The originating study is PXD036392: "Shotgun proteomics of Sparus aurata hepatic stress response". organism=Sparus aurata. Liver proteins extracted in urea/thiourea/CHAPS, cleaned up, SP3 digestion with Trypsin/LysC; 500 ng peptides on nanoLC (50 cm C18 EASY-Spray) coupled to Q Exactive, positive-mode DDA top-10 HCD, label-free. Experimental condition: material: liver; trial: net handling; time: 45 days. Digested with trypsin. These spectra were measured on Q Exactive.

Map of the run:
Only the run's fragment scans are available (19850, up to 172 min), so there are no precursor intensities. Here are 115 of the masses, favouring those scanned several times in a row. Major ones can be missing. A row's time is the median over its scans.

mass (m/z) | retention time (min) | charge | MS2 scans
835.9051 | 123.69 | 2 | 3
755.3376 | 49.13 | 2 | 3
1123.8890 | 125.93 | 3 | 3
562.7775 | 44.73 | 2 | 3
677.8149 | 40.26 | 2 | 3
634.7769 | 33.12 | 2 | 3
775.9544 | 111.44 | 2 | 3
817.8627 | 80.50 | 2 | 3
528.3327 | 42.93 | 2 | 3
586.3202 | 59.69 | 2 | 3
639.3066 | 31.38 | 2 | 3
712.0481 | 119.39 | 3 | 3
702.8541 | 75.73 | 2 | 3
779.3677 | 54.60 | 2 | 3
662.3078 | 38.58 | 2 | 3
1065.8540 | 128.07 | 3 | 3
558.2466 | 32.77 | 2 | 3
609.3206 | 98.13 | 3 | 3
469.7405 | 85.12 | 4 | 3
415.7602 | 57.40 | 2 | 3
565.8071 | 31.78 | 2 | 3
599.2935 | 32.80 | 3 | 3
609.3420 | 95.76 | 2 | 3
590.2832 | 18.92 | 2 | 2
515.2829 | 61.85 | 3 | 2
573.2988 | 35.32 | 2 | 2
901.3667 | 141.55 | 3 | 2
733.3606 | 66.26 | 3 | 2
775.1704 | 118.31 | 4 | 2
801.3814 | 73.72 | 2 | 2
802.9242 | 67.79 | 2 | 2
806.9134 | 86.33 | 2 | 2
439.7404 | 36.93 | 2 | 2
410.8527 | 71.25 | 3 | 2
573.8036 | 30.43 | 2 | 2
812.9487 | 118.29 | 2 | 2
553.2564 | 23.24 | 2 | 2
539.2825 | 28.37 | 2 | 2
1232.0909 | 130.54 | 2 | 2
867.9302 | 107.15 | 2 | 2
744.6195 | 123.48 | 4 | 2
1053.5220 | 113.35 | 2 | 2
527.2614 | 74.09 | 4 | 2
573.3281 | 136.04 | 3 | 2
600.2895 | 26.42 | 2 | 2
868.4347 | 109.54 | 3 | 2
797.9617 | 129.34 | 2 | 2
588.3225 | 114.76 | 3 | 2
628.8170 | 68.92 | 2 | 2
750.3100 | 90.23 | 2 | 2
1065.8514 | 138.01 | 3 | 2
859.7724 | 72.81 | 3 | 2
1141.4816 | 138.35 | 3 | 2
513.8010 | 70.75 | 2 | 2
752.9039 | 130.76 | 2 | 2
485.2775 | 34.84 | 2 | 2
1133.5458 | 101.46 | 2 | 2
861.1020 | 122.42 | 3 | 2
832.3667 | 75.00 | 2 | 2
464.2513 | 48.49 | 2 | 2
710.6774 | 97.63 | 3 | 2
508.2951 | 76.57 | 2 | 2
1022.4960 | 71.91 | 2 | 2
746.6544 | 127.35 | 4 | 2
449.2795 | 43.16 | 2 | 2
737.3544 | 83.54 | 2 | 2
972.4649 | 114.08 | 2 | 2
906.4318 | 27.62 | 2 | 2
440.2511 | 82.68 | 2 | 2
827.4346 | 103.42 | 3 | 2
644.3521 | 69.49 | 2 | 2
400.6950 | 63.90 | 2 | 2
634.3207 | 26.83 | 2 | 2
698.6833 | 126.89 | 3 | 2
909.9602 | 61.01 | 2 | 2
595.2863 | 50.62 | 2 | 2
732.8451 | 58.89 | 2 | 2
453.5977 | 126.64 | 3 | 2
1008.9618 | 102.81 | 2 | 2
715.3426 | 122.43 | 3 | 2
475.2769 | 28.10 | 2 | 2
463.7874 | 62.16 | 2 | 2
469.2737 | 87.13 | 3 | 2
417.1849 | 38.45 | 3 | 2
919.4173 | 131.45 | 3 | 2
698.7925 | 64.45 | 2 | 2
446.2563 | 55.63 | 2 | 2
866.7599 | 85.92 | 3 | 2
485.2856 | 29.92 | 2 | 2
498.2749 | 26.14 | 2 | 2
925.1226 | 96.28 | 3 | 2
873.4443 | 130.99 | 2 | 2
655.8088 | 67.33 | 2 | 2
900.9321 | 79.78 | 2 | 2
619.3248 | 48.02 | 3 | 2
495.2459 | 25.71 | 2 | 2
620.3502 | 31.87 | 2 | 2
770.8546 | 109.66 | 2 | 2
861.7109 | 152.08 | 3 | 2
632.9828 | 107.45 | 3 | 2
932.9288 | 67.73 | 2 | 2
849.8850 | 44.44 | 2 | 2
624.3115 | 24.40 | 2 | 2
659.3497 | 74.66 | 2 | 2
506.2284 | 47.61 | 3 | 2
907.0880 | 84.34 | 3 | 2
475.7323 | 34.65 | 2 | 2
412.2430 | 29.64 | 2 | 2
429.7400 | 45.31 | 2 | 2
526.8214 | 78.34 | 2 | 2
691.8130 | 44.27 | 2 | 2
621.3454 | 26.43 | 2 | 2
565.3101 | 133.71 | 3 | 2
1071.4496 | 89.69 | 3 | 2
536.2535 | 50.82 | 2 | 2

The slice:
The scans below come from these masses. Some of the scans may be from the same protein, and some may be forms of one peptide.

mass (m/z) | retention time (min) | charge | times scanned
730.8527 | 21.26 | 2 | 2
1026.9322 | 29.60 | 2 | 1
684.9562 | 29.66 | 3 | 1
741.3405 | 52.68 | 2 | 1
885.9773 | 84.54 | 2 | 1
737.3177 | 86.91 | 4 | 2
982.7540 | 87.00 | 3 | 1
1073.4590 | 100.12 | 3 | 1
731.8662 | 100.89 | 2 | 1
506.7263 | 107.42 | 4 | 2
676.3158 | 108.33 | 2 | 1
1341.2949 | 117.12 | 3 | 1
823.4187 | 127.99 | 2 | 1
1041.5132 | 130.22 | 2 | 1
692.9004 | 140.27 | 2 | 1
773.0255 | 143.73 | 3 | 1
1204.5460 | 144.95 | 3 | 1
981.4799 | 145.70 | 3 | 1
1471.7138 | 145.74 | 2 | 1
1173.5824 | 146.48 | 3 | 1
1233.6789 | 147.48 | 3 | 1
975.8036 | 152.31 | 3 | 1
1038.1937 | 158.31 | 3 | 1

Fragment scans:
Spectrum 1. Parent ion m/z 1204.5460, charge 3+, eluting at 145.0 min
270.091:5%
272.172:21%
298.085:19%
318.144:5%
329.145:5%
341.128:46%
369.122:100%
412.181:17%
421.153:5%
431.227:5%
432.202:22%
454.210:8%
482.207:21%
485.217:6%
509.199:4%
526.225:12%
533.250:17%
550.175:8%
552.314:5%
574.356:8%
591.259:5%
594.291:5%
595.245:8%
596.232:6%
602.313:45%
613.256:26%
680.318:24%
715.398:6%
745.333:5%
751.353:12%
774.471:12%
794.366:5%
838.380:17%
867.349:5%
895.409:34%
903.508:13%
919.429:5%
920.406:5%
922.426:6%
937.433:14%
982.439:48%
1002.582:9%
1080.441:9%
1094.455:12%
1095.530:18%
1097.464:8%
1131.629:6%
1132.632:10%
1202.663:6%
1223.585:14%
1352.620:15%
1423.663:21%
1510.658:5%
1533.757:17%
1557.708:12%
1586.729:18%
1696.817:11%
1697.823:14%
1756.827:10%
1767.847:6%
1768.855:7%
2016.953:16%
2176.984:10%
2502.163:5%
Fragment matches:
  272.172 y2
  432.202 y3
  533.250 y4
  680.318 y5
  751.353 y6
  838.380 y7
  895.409 y8
  982.439 y9
  1095.530 y10
  1223.585 y11
  1352.620 y12
  1423.663 y13
  1586.729 y14
  1756.827 y16
  2016.953 y18
  2176.984 y19
  1094.455 b11-17
  318.144 internal PYG
  329.145 internal AEQ
  412.181 internal PEGQ
  421.153 internal C[Carbamidomethyl]PY
  431.227 internal PYGL
  485.217 internal PQVC[Carbamidomethyl]
  526.225 internal PEGQN
  594.291 internal PYGLY
  613.256 internal PEGQNS
  745.333 internal PQVC[Carbamidomethyl]PY
Match: C[Carbamidomethyl]PGALPEGQNSPQVC[Carbamidomethyl]PYGLYAEQLSGSAFTC[Carbamidomethyl]PR
Probability: 0.99
Alternative assignments: -

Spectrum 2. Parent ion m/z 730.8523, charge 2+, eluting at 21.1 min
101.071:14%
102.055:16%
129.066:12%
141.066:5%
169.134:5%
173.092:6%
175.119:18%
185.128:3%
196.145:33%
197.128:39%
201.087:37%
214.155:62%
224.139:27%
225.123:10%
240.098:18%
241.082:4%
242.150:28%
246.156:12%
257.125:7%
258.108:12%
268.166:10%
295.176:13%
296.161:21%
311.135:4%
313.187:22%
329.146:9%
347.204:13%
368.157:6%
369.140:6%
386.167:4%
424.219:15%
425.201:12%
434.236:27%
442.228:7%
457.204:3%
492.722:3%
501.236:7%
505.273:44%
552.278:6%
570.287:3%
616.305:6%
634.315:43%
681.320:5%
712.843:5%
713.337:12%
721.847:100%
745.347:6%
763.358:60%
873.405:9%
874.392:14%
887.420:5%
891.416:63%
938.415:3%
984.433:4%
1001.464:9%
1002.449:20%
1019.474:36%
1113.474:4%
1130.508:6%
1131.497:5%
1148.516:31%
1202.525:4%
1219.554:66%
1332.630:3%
Fragment matches:
  175.119 y1
  246.156 y2
  347.204 y3
  434.236 y4
  505.273 y5
  634.315 y6
  763.358 y7
  891.416 y8
  1019.474 y9
  1148.516 y10
  1219.554 y11
  1332.630 y12
  242.150 b2
  313.187 b3
  442.228 b4
  570.287 b5
  616.305 y6-18
  745.347 y7-18
  873.405 y8-18
  874.392 y8-17
  1001.464 y9-18
  1002.449 y9-17
  501.236 y9-18^2+
  1130.508 y10-18
  1131.497 y10-17
  1202.525 y11-17
  224.139 b2-18
  225.123 b2-17
  295.176 b3-18
  296.161 b3-17
  424.219 b4-18
  425.201 b4-17
  552.278 b5-18
  681.320 b6-17
  938.415 b8-18
  101.071 a1
  214.155 a2
  721.847 precursor-18^2+
  173.092 internal TA
  185.128 internal LA
  201.087 internal AE
  240.098 internal EQ-18
  257.125 internal QQ
  258.108 internal EQ
  311.135 internal AEQ-18
  329.146 internal AEQ
  368.157 internal EQQ-18
  386.167 internal EQQ
  457.204 internal AEQQ
  102.055 immonium E
Match: QLAEQQEEASTAR
Probability: 0.99
Alternative assignments: -

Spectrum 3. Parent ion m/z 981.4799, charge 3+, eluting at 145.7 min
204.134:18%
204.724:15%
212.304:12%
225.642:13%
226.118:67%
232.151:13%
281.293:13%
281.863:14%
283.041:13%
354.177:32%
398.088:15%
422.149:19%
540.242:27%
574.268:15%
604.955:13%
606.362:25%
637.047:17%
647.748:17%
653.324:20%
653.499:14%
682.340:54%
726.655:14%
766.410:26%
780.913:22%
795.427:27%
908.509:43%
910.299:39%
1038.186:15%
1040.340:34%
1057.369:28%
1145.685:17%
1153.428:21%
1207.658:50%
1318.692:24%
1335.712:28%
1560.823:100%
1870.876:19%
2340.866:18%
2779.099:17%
Fragment matches:
  204.134 y2
  682.340 y6
  795.427 y7
  908.509 y8
  1207.658 y11
  1335.712 y12
  1560.823 y14
  780.913 y14^2+
  422.149 b3
  910.299 b8
  1057.369 b9
  1318.692 y12-17
  1040.340 b9-17
  1153.428 b10-17
  226.118 internal PQ
  354.177 internal PQQ
  540.242 internal PQQGE
  653.324 internal PQQGEI
Match: C[Carbamidomethyl]FNNSDGDFLIVPQQGEILITTEFGK
Probability: 0.90
Alternative assignments: -

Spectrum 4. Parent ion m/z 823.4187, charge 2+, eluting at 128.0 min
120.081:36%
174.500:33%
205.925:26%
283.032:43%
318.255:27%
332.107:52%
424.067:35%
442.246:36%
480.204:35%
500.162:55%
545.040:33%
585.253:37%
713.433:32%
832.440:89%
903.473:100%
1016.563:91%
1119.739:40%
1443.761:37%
Fragment matches:
  832.440 y7
  903.473 y8
  1016.563 y9
  332.107 b3
  500.162 b5-17
Match: SEDANLIASLQDELK
Probability: 0.90
Alternative assignments: -

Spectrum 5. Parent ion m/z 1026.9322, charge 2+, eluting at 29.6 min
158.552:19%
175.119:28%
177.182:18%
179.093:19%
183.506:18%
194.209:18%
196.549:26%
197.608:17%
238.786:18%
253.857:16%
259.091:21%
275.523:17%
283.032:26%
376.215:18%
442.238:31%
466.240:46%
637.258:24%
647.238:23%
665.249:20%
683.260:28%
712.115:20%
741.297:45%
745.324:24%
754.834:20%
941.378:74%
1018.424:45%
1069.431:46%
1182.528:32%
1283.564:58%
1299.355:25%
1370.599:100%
Fragment matches:
  175.119 y1
  466.240 y3
  741.297 y5
  941.378 y7
  1069.431 y8
  1182.528 y9
  1283.564 y10
  1370.599 y11
  683.260 b6
  745.324 y12-18^2+
  665.249 b6-18
  1018.424 precursor-17^2+
  259.091 internal EE
Match: EAEESHSTLQAEC[Carbamidomethyl]DQYR
Probability: 0.99
Alternative assignments: -

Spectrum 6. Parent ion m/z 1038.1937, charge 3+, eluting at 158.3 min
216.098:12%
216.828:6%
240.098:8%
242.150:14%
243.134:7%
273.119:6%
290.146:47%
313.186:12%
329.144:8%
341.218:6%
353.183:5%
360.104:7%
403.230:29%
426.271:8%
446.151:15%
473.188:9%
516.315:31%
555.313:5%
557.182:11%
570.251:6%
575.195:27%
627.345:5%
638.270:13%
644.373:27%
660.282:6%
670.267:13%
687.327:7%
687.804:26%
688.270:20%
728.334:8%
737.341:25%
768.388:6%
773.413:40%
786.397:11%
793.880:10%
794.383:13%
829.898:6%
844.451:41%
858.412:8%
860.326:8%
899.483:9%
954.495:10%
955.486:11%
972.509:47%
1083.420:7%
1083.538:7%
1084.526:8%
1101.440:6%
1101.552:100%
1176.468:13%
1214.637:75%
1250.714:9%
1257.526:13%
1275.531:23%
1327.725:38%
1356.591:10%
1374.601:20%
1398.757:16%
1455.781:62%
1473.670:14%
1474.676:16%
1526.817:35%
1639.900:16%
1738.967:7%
Fragment matches:
  290.146 y2
  403.230 y3
  516.315 y4
  644.373 y5
  773.413 y6
  844.451 y7
  972.509 y8
  1101.552 y9
  1214.637 y10
  1327.725 y11
  1398.757 y12
  1455.781 y13
  1526.817 y14
  1639.900 y15
  1738.967 y16
  216.098 b2
  446.151 b4
  575.195 b5
  860.326 b8
  1176.468 b12
  1275.531 b13
  1374.601 b14
  1473.670 b15
  273.119 y2-17
  627.345 y5-17
  954.495 y8-18
  955.486 y8-17
  1083.538 y9-18
  1084.526 y9-17
  557.182 b5-18
  670.267 b6-18
  1101.440 b11-18
  1257.526 b13-18
  1356.591 b14-18
  242.150 internal QL
  243.134 internal EI
  313.186 internal LAGA
  329.144 internal EQA
  341.218 internal VLAG
  360.104 internal DDE
  473.188 internal DDEI
  1474.676 b15 isotope
Match: SQDDEIGDGTTGVVVLAGALLEQAEQLLDR
Probability: 0.99
Alternative assignments: -

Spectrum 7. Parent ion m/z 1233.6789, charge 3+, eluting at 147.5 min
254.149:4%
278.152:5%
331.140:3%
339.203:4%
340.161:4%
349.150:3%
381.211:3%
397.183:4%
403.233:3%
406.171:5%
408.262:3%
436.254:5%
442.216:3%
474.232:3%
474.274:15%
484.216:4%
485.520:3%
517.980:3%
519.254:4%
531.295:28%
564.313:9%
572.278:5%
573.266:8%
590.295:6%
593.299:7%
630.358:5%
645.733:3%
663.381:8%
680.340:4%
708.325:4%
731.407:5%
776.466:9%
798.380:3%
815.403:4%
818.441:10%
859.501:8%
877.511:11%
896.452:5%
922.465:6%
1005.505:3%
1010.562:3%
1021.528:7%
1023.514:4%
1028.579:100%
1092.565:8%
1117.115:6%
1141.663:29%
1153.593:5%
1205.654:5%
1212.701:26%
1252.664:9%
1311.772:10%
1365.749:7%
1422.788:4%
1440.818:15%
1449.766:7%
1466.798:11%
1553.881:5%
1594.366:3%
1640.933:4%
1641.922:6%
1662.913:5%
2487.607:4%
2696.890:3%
Fragment matches:
  278.152 y2
  474.274 y4
  531.295 y5
  630.358 y6
  731.407 y7
  818.441 y8
  1028.579 y10
  1141.663 y11
  1212.701 y12
  1311.772 y13
  1440.818 y14
  1553.881 y15
  1640.933 y16
  1117.115 y22^2+
  349.150 b3
  406.171 b4
  519.254 b5
  590.295 b6
  815.403 b9
  1153.593 b12
  1252.664 b13
  1365.749 b14
  1466.798 b15
  1662.913 b17
  1010.562 y10-18
  1422.788 y14-18
  331.140 b3-18
  572.278 b6-18
  573.266 b6-17
  798.380 b9-17
  1449.766 b15-17
  254.149 internal PVG
  339.203 internal PLQ
  340.161 internal PNQ
  397.183 internal GPNQ
  436.254 internal PAGPL
  564.313 internal PAGPLQ
  593.299 internal PVGPNQ
  1641.922 y16 isotope
Match: NSFGLAPAGPLQVLTPVGPNQSIEVALPLSTVGPVMK
Probability: 0.99
Alternative assignments: -

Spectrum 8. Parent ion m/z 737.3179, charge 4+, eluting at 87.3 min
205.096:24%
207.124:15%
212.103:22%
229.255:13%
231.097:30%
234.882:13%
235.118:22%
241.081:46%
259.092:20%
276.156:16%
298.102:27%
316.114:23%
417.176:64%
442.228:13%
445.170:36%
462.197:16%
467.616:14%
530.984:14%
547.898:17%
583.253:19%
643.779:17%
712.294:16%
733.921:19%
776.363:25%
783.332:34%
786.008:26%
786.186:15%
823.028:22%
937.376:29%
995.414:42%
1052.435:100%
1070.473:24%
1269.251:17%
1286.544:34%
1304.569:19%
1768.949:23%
Fragment matches:
  276.156 y2
  583.253 y4
  712.294 y5
  783.332 y6
  995.414 y8
  1052.435 y9
  1286.544 y11
  643.779 y11^2+
  937.376 y16^2+
  786.008 y22^3+
  259.092 b2
  316.114 b3
  241.081 b2-18
  298.102 b3-18
  445.170 b4-18
  231.097 a2
  205.096 internal GF
  207.124 internal PH-28
  212.103 internal PGG
  235.118 internal PH
  462.197 internal EGFQ
Match: EEGFQPGGASLHSMMTPHGPDAEC[Carbamidomethyl]FEK
Probability: 0.90
Alternative assignments: -

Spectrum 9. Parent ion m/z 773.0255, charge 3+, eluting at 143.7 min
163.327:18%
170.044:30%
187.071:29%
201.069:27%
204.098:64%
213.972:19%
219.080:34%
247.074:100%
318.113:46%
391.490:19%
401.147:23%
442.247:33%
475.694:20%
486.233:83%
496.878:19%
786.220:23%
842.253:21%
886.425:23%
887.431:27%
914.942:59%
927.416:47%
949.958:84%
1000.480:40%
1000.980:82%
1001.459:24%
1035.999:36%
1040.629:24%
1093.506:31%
Fragment matches:
  204.098 y2
  886.425 y8
  1001.459 y9
  949.958 y17^2+
  1000.480 y18^2+
  1035.999 y19^2+
  1093.506 y20^2+
  247.074 b2
  318.113 b3
  927.416 b17^2+
  187.071 y2-17
  401.147 b4-18
  219.080 a2
  1000.980 y18^2+ isotope
Match: MDATAAELVEERDTALDFLGQ and a sodium ion in place of a proton (+21.982 Da), position not fixed by the fragments
Probability: 0.40
Alternative assignments: another sequence or form (0.60)

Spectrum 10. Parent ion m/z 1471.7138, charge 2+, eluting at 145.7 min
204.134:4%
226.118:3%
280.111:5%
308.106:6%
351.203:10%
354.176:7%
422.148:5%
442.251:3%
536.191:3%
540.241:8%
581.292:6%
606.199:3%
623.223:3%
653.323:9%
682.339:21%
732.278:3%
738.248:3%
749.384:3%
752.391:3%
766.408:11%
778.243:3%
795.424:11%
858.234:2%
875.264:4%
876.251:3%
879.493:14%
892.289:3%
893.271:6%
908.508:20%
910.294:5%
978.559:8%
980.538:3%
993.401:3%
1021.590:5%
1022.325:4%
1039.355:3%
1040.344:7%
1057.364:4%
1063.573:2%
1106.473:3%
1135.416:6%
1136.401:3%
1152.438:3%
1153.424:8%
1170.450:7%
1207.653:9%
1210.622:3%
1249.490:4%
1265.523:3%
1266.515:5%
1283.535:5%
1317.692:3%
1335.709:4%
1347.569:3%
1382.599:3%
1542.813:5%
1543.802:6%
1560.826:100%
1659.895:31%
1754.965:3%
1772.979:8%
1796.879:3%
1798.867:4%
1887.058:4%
The same neutral mass as scan 3, in a different charge state and at about the same time. Recurring here: scan 3's b9, y2, y6, y7, y8, y11, y12 and y14.
Fragment matches:
  204.134 y2
  351.203 y3
  581.292 y5
  682.339 y6
  795.424 y7
  908.508 y8
  1021.590 y9
  1207.653 y11
  1335.709 y12
  1560.826 y14
  1659.895 y15
  1772.979 y16
  308.106 b2
  422.148 b3
  536.191 b4
  623.223 b5
  738.248 b6
  910.294 b8
  1057.364 b9
  1170.450 b10
  1283.535 b11
  1382.599 b12
  1317.692 y12-18
  1542.813 y14-18
  1543.802 y14-17
  1754.965 y16-18
  606.199 b5-17
  778.243 b7-17
  892.289 b8-18
  893.271 b8-17
  1039.355 b9-18
  1040.344 b9-17
  1152.438 b10-18
  1153.424 b10-17
  1265.523 b11-18
  1266.515 b11-17
  280.111 a2
  226.118 internal PQ
  354.176 internal PQQ
  540.241 internal PQQGE
  653.323 internal PQQGEI
Match: C[Carbamidomethyl]FNNSDGDFLIVPQQGEILITTEFGK
Probability: 0.99
Alternative assignments: -

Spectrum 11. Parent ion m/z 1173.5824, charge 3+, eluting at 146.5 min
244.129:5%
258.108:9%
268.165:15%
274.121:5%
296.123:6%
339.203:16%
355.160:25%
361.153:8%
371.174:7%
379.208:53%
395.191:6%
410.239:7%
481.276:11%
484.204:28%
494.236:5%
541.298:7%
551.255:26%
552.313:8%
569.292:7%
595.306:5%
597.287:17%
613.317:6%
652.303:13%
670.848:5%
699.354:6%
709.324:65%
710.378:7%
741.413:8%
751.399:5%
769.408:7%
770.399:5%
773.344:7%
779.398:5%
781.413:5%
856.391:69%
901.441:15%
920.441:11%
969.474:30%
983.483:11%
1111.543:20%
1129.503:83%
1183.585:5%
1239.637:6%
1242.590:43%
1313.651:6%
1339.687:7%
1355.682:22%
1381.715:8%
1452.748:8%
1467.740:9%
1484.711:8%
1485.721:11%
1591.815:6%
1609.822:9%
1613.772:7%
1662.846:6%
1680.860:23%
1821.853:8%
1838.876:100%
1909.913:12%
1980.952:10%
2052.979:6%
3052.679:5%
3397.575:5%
Fragment matches:
  379.208 y3
  494.236 y4
  551.255 y5
  652.303 y6
  709.324 y7
  355.160 y7^2+
  856.391 y8
  969.474 y9
  1129.503 y10
  1242.590 y11
  1355.682 y12
  1484.711 y13
  1838.876 y16
  1909.913 y17
  1980.952 y18
  769.408 b7
  1339.687 b12
  1467.740 b14
  1609.822 b16
  1680.860 b17
  1821.853 y16-17
  339.203 b3-18
  751.399 b7-18
  1111.543 b10-18
  1591.815 b16-18
  1662.846 b17-18
  741.413 a7
  258.108 internal EQ
  268.165 internal PLG
  274.121 internal LC[Carbamidomethyl]
  361.153 internal SLC[Carbamidomethyl]
  371.174 internal LC[Carbamidomethyl]P
  410.239 internal PLGAA
  481.276 internal PLGAAA
  484.204 internal PEQE
  597.287 internal PEQEL
  613.317 internal PESVSL
  1485.721 y13 isotope
Match: EVKPESVSLC[Carbamidomethyl]PLGAAAAPEQELLC[Carbamidomethyl]IFGTGDFGR
Probability: 0.99
Alternative assignments: -

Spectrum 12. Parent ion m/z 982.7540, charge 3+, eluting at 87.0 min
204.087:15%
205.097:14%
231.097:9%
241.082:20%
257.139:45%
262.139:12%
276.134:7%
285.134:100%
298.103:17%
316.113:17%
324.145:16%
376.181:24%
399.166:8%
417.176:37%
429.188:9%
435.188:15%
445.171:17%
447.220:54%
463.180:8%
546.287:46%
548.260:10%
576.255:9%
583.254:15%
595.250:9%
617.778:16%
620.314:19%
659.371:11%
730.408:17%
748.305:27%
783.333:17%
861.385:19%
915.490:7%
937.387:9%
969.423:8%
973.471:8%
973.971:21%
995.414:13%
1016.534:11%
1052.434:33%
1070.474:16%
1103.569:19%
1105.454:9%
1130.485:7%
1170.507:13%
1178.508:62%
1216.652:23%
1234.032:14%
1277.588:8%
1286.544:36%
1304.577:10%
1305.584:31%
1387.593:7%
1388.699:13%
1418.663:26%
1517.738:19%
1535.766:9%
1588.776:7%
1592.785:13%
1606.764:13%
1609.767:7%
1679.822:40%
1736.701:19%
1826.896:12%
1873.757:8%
Same neutral mass as scan 8, in a different charge state and at about the same time. Shared peaks include that scan's b3, y4, y6, y8, y9, y11 and y16^2+.
Fragment matches:
  583.254 y4
  783.333 y6
  995.414 y8
  1052.434 y9
  595.250 y10^2+
  1286.544 y11
  1387.593 y12
  1736.701 y15
  1873.757 y16
  937.387 y16^2+
  1178.508 y22^2+
  316.113 b3
  463.180 b4
  1234.032 y23-17^2+
  241.082 b2-18
  298.103 b3-18
  445.171 b4-18
  231.097 a2
  435.188 a4
Match: EEGFQPGGASLHSMMTPHGPDAEC[Carbamidomethyl]FEK
Probability: 0.90
Alternative assignments: -
Another precursor seems to contribute: HFSGFGDISTNAAIVANDK/2 at m/z 982.48, with y2 262.139, b2 285.134, y3 376.181, b4 429.188, y4 447.220, y5 546.287, b5 576.255, y6 659.371, y7 730.408, b7 748.305, b8 861.385, y9 915.490, y10 1016.534, y11 1103.569, y12 1216.652, b13 1305.584, y14 1388.699, b14 1418.663, b15 1517.738, y15 1535.766, b16 1588.776, y16 1592.785, y17 1679.822, y18 1826.896

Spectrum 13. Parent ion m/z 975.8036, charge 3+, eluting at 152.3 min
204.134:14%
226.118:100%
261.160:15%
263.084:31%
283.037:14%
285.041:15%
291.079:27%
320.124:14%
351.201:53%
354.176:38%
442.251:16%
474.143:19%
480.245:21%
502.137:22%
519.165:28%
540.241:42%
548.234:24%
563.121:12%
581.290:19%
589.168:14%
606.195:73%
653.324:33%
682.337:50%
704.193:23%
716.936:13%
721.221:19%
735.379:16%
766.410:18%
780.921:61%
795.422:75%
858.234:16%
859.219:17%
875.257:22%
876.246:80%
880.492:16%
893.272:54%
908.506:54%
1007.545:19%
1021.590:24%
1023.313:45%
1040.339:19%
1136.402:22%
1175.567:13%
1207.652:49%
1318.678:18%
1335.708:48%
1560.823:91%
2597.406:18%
Relative to scan 10, this peptide measures about 17.02 Da lighter. Recurring here: scan 10's y5, y6, y7, y8, y9, y11, y12 and y14. Shifted by that mass: scan 10's b2 to 291.079, b4 to 519.165, b5 to 606.195, b6 to 721.221, b8 to 893.272.
Fragment matches:
  204.134 y2
  351.201 y3
  480.245 y4
  581.290 y5
  682.337 y6
  795.422 y7
  908.506 y8
  1021.590 y9
  1207.652 y11
  1335.708 y12
  1560.823 y14
  780.921 y14^2+
  291.079 b2
  519.165 b4
  606.195 b5
  721.221 b6
  893.272 b8
  1040.339 b9
  1318.678 y12-17
  502.137 b4-17
  589.168 b5-17
  704.193 b6-17
  875.257 b8-18
  876.246 b8-17
  1023.313 b9-17
  1136.402 b10-17
  263.084 a2
  226.118 internal PQ
  261.160 internal FL
  320.124 internal GDF
  354.176 internal PQQ
  540.241 internal PQQGE
  653.324 internal PQQGEI
Match: C[Pyro-carbamidomethyl]FNNSDGDFLIVPQQGEILITTEFGK
Probability: 0.75
Alternative assignments: another sequence or form (0.25)

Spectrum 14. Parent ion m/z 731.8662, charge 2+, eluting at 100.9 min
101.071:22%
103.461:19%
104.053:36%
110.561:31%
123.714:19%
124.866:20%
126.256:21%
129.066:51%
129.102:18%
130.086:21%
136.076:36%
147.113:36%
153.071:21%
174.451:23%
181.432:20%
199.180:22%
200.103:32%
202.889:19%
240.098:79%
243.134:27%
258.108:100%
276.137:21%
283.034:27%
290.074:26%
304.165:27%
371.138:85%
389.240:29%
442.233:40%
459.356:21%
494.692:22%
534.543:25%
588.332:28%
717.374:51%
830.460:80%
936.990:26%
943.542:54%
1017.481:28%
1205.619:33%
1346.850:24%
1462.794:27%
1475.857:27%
Fragment matches:
  147.113 y1
  389.240 y3
  588.332 y5
  717.374 y6
  830.460 y7
  943.542 y8
  1205.619 y10
  258.108 b2
  129.102 y1-18
  130.086 y1-17
  240.098 b2-18
  371.138 b3-18
  200.103 internal AQ
  243.134 internal LE
  101.071 immonium Q
  104.053 immonium M
Match: EQMMLLEAQLEK
Probability: 0.99
Alternative assignments: -

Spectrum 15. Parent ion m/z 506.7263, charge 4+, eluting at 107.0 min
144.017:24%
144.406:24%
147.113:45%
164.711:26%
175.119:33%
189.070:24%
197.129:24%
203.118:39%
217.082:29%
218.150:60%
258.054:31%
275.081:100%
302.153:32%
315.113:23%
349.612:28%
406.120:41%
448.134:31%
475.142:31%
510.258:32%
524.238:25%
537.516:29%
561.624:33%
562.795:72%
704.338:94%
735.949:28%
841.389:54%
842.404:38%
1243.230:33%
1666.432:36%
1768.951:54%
Fragment matches:
  147.113 y1
  218.150 y2
  510.258 y4
  704.338 y6
  841.389 y7
  562.795 y10^2+
  275.081 b2
  406.120 b3
  258.054 b2-17
  475.142 b4-18
  189.070 internal MG
  217.082 internal SE
  302.153 internal MGL
Match: NC[Carbamidomethyl]MSEFMGLIHGHYEAK
Probability: 0.99
Alternative assignments: -

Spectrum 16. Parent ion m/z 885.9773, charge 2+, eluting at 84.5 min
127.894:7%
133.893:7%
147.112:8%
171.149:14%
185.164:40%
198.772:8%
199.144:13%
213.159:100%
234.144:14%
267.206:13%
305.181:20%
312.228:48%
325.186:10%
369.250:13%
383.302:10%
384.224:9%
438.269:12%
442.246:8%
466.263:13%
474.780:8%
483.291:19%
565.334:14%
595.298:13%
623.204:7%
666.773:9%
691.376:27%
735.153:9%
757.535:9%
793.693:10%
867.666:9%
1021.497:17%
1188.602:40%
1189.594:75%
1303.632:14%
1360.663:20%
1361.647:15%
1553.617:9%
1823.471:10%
Fragment matches:
  147.112 y1
  234.144 y2
  305.181 y3
  691.376 y6
  1021.497 y9
  1189.594 y11
  595.298 y11^2+
  1303.632 y12
  1360.663 y13
  213.159 b2
  312.228 b3
  565.334 b6-17
  185.164 a2
  171.149 internal VV-28
  199.144 internal VV
  369.250 internal LVVG
Match: VLVVGNPANTN[Deamidated]C[Carbamidomethyl]LIASK
Probability: 0.65
Alternative assignments: VLVVGNPAN[Deamidated]TNC[Carbamidomethyl]LIASK (0.30)
The site of the modification is ambiguous.

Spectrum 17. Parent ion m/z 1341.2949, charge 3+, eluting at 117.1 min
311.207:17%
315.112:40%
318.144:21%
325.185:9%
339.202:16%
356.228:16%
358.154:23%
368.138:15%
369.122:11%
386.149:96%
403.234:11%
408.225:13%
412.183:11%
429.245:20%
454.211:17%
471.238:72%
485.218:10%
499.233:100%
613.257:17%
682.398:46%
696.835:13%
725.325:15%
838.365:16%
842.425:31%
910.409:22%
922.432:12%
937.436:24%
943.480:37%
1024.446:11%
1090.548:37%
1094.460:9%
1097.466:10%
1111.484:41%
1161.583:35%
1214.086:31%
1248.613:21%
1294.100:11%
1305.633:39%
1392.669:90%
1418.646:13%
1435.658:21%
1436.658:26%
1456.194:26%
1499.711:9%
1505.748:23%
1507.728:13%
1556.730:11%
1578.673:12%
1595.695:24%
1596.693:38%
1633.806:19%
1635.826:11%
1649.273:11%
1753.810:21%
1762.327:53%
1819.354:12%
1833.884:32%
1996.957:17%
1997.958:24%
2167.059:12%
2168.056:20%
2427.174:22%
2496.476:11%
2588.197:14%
Against scan 1, this peptide measures about 410.25 Da heavier. Moved by the same mass: that scan's y4 to 943.480 (y8 here), y5 to 1090.548 (y9 here), y6 to 1161.583 (y10 here), y7 to 1248.613 (y11 here), y8 to 1305.633 (y12 here).
Fragment matches:
  429.245 y4
  682.398 y6
  842.425 y7
  943.480 y8
  1090.548 y9
  1161.583 y10
  1248.613 y11
  1305.633 y12
  1392.669 y13
  696.835 y13^2+
  1505.748 y14
  1633.806 y15
  1833.884 y17
  1996.957 y18
  2167.059 y20
  2427.174 y22
  1214.086 y22^2+
  1294.100 y23^2+
  1456.194 y26^2+
  1499.711 y27^2+
  1556.730 y28^2+
  1649.273 y30^2+
  1762.327 y32^2+
  315.112 b3
  386.149 b4
  499.233 b5
  725.325 b7
  910.409 b9
  1024.446 b10
  1111.484 b11
  1435.658 b14
  1595.695 b15
  1753.810 y32-17^2+
  368.138 b4-18
  1094.460 b11-17
  1418.646 b14-17
  1578.673 b15-17
  358.154 a4
  471.238 a5
  318.144 internal PYG
  325.185 internal PQV
  339.202 internal PGAL
  412.183 internal PEGQ
  485.218 internal PQVC[Carbamidomethyl]
  613.257 internal PEGQNS
  1436.658 b14 isotope
  1596.693 b15 isotope
  1997.958 y18 isotope
  2168.056 y20 isotope
Match: C[Carbamidomethyl]PGALPEGQNSPQVC[Carbamidomethyl]PYGLYAEQLSGSAFTC[Carbamidomethyl]PRPANK
Probability: 0.99
Alternative assignments: -

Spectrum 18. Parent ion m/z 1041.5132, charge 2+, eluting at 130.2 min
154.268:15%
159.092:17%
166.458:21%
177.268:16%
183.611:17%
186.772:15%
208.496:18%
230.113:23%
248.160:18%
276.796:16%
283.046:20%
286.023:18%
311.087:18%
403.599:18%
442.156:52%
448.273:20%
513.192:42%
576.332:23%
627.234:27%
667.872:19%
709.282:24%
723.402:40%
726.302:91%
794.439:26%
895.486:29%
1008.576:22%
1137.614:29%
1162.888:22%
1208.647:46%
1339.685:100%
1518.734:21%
Fragment matches:
  248.160 y2
  448.273 y4
  576.332 y5
  723.402 y6
  794.439 y7
  895.486 y8
  1008.576 y9
  1137.614 y10
  1208.647 y11
  1339.685 y12
  513.192 b5-17
  627.234 b6-17
  726.302 b7-17
  230.113 internal QT
Match: TNDAQNVMAELTAFQTVTK
Probability: 0.99
Alternative assignments: -

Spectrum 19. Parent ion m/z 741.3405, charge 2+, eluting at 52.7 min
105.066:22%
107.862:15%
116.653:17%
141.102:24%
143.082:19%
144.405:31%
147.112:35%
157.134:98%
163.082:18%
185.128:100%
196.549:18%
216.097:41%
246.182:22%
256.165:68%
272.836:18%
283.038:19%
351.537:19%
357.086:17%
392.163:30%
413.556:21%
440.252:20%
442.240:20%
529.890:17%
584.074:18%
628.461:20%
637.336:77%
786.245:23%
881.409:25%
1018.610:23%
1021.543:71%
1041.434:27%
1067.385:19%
Fragment matches:
  147.112 y1
  246.182 y2
  637.336 y5
  881.409 y7
  1041.434 y8
  185.128 b2
  256.165 b3
  157.134 a2
  143.082 internal AA
  392.163 internal PMY
Match: ALAANC[Carbamidomethyl]DEPMYVK
Probability: 0.99
Alternative assignments: -

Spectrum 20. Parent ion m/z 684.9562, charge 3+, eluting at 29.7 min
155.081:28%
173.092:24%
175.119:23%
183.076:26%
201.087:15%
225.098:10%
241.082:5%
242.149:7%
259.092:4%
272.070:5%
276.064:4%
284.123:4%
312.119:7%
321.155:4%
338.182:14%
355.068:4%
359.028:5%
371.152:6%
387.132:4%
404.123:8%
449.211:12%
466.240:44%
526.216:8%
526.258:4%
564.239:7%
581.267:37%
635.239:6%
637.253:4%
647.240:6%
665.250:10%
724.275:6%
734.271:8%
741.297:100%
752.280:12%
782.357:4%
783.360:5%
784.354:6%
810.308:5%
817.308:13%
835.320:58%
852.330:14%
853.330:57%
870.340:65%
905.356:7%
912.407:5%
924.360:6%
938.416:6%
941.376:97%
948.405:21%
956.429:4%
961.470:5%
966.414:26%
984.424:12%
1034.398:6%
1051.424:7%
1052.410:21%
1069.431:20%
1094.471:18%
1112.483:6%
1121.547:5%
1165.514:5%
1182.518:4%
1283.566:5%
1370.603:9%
Same neutral mass as scan 5, in a different charge state and at about the same time. Shared peaks include that scan's y1, y3, y5, y7, y8, y9, y10 and y11.
Fragment matches:
  175.119 y1
  338.182 y2
  466.240 y3
  581.267 y4
  741.297 y5
  371.152 y5^2+
  870.340 y6
  941.376 y7
  1069.431 y8
  1182.518 y9
  1283.566 y10
  1370.603 y11
  201.087 b2
  984.424 b9
  1112.483 b10
  321.155 y2-17
  449.211 y3-17
  564.239 y4-17
  724.275 y5-17
  852.330 y6-18
  1051.424 y8-18
  1052.410 y8-17
  526.216 y8-18^2+
  183.076 b2-18
  312.119 b3-18
  665.250 b6-18
  752.280 b7-18
  853.330 b8-18
  966.414 b9-18
  1094.471 b10-18
  1165.514 b11-18
  173.092 a2
  956.429 a9
  225.098 internal SH
  241.082 internal EE-18
  242.149 internal LQ
  259.092 internal EE
  276.064 internal C[Carbamidomethyl]D
  404.123 internal C[Carbamidomethyl]DQ
Match: EAEESHSTLQAEC[Carbamidomethyl]DQYR
Probability: 0.99
Alternative assignments: -

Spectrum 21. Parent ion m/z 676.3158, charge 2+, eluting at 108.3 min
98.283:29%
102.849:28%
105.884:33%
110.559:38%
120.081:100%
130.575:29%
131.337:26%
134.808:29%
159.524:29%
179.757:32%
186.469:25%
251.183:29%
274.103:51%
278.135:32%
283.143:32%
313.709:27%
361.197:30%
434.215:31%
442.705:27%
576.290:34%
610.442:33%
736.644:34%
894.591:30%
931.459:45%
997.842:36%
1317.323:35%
Fragment matches:
  361.197 y2
  931.459 y7
  274.103 b3
  120.081 immonium F
Match: TGDFDELNVWR
Probability: 0.90
Alternative assignments: -

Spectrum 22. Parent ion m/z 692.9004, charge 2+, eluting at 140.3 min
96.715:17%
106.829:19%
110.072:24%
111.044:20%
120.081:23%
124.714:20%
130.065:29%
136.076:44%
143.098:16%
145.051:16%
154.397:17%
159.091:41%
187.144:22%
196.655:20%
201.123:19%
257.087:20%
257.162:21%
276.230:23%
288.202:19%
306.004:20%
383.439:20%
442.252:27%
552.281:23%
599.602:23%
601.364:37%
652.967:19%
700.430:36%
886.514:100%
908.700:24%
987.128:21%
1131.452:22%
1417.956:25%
Fragment matches:
  288.202 y2
  601.364 y5
  700.430 y6
  886.514 y7
  187.144 a2
  159.091 immonium W
Match: LTNGIWVLAELR
Probability: 0.80
Alternative assignments: another sequence or form (0.20)

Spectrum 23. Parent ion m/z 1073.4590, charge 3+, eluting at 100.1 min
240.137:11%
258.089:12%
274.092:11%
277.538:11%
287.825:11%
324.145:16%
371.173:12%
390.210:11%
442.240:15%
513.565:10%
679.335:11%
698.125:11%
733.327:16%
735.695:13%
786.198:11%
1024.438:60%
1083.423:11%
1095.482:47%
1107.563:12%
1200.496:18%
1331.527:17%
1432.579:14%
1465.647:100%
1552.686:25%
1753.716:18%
Fragment matches:
  390.210 y4
  679.335 y7
  1024.438 y10
  1095.482 y11
  1465.647 y14
  733.327 y14^2+
  1552.686 y15
  324.145 b2
  1200.496 b10
  1331.527 b11
  1432.579 b12
  1753.716 b15
  258.089 internal PC[Carbamidomethyl]
  371.173 internal PC[Carbamidomethyl]L
Match: HWDPVC[Carbamidomethyl]AYNGMTYASPC[Carbamidomethyl]LAGC[Carbamidomethyl]QTSTGTGR
Probability: 0.90
Alternative assignments: -

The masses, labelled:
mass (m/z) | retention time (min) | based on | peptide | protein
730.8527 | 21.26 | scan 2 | QLAEQQEEASTAR | RRBP1
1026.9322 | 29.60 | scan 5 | EAEESHSTLQAEC[Carbamidomethyl]DQYR | RRBP1
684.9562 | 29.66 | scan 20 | EAEESHSTLQAEC[Carbamidomethyl]DQYR | RRBP1
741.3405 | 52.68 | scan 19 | ALAANC[Carbamidomethyl]DEPMYVK | RPS12
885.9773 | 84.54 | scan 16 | VLVVGNPANTN[Deamidated]C[Carbamidomethyl]LIASK (site uncertain) | MDH1
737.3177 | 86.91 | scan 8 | EEGFQPGGASLHSMMTPHGPDAEC[Carbamidomethyl]FEK | HGD
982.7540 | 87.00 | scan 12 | EEGFQPGGASLHSMMTPHGPDAEC[Carbamidomethyl]FEK | HGD
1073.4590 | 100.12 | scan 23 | HWDPVC[Carbamidomethyl]AYNGMTYASPC[Carbamidomethyl]LAGC[Carbamidomethyl]QTSTGTGR | Solute carrier organic anion transporter family member (A0A671Y4N4)
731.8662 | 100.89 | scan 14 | EQMMLLEAQLEK | RRBP1
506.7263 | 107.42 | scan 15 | NC[Carbamidomethyl]MSEFMGLIHGHYEAK | HGD
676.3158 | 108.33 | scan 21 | TGDFDELNVWR | Pentraxin family member (A0A671X3E5)
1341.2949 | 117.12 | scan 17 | C[Carbamidomethyl]PGALPEGQNSPQVC[Carbamidomethyl]PYGLYAEQLSGSAFTC[Carbamidomethyl]PRPANK | HGD
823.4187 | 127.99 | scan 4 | SEDANLIASLQDELK | RRBP1
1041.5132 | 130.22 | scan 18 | TNDAQNVMAELTAFQTVTK | RRBP1
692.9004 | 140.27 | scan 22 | LTNGIWVLAELR (uncertain) | AP1B1, if the peptide is right
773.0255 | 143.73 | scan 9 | MDATAAELVEERDTALDFLGQ + a sodium ion in place of a proton (+21.982 Da) (site open) (only a guess) | MDH1, if the peptide is right
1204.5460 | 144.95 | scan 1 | C[Carbamidomethyl]PGALPEGQNSPQVC[Carbamidomethyl]PYGLYAEQLSGSAFTC[Carbamidomethyl]PR | HGD
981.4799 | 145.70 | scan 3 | C[Carbamidomethyl]FNNSDGDFLIVPQQGEILITTEFGK | a variant or close relative of HGD
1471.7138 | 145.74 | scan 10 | C[Carbamidomethyl]FNNSDGDFLIVPQQGEILITTEFGK | a variant or close relative of HGD
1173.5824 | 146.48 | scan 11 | EVKPESVSLC[Carbamidomethyl]PLGAAAAPEQELLC[Carbamidomethyl]IFGTGDFGR | STEAP4
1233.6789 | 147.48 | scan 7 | NSFGLAPAGPLQVLTPVGPNQSIEVALPLSTVGPVMK | AP1B1
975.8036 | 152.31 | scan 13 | C[Pyro-carbamidomethyl]FNNSDGDFLIVPQQGEILITTEFGK (uncertain) | a variant or close relative of HGD, if the peptide is right
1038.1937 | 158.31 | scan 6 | SQDDEIGDGTTGVVVLAGALLEQAEQLLDR | CCT5

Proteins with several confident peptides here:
- Scans 1, 3, 8, 10, 12, 15 and 17: 5 peptides of Homogentisate 1,2-dioxygenase (HGD, A0A671WMF0) or of its close relatives. Scan 13 may belong here too.
- Scans 2, 4, 5, 14, 18 and 20: 5 peptides of Ribosome binding protein 1a (RRBP1, A0A671YV38). These scans cover residues 373-385, 685-699, 749-767, 820-836 and 893-904 of its 1092 residues.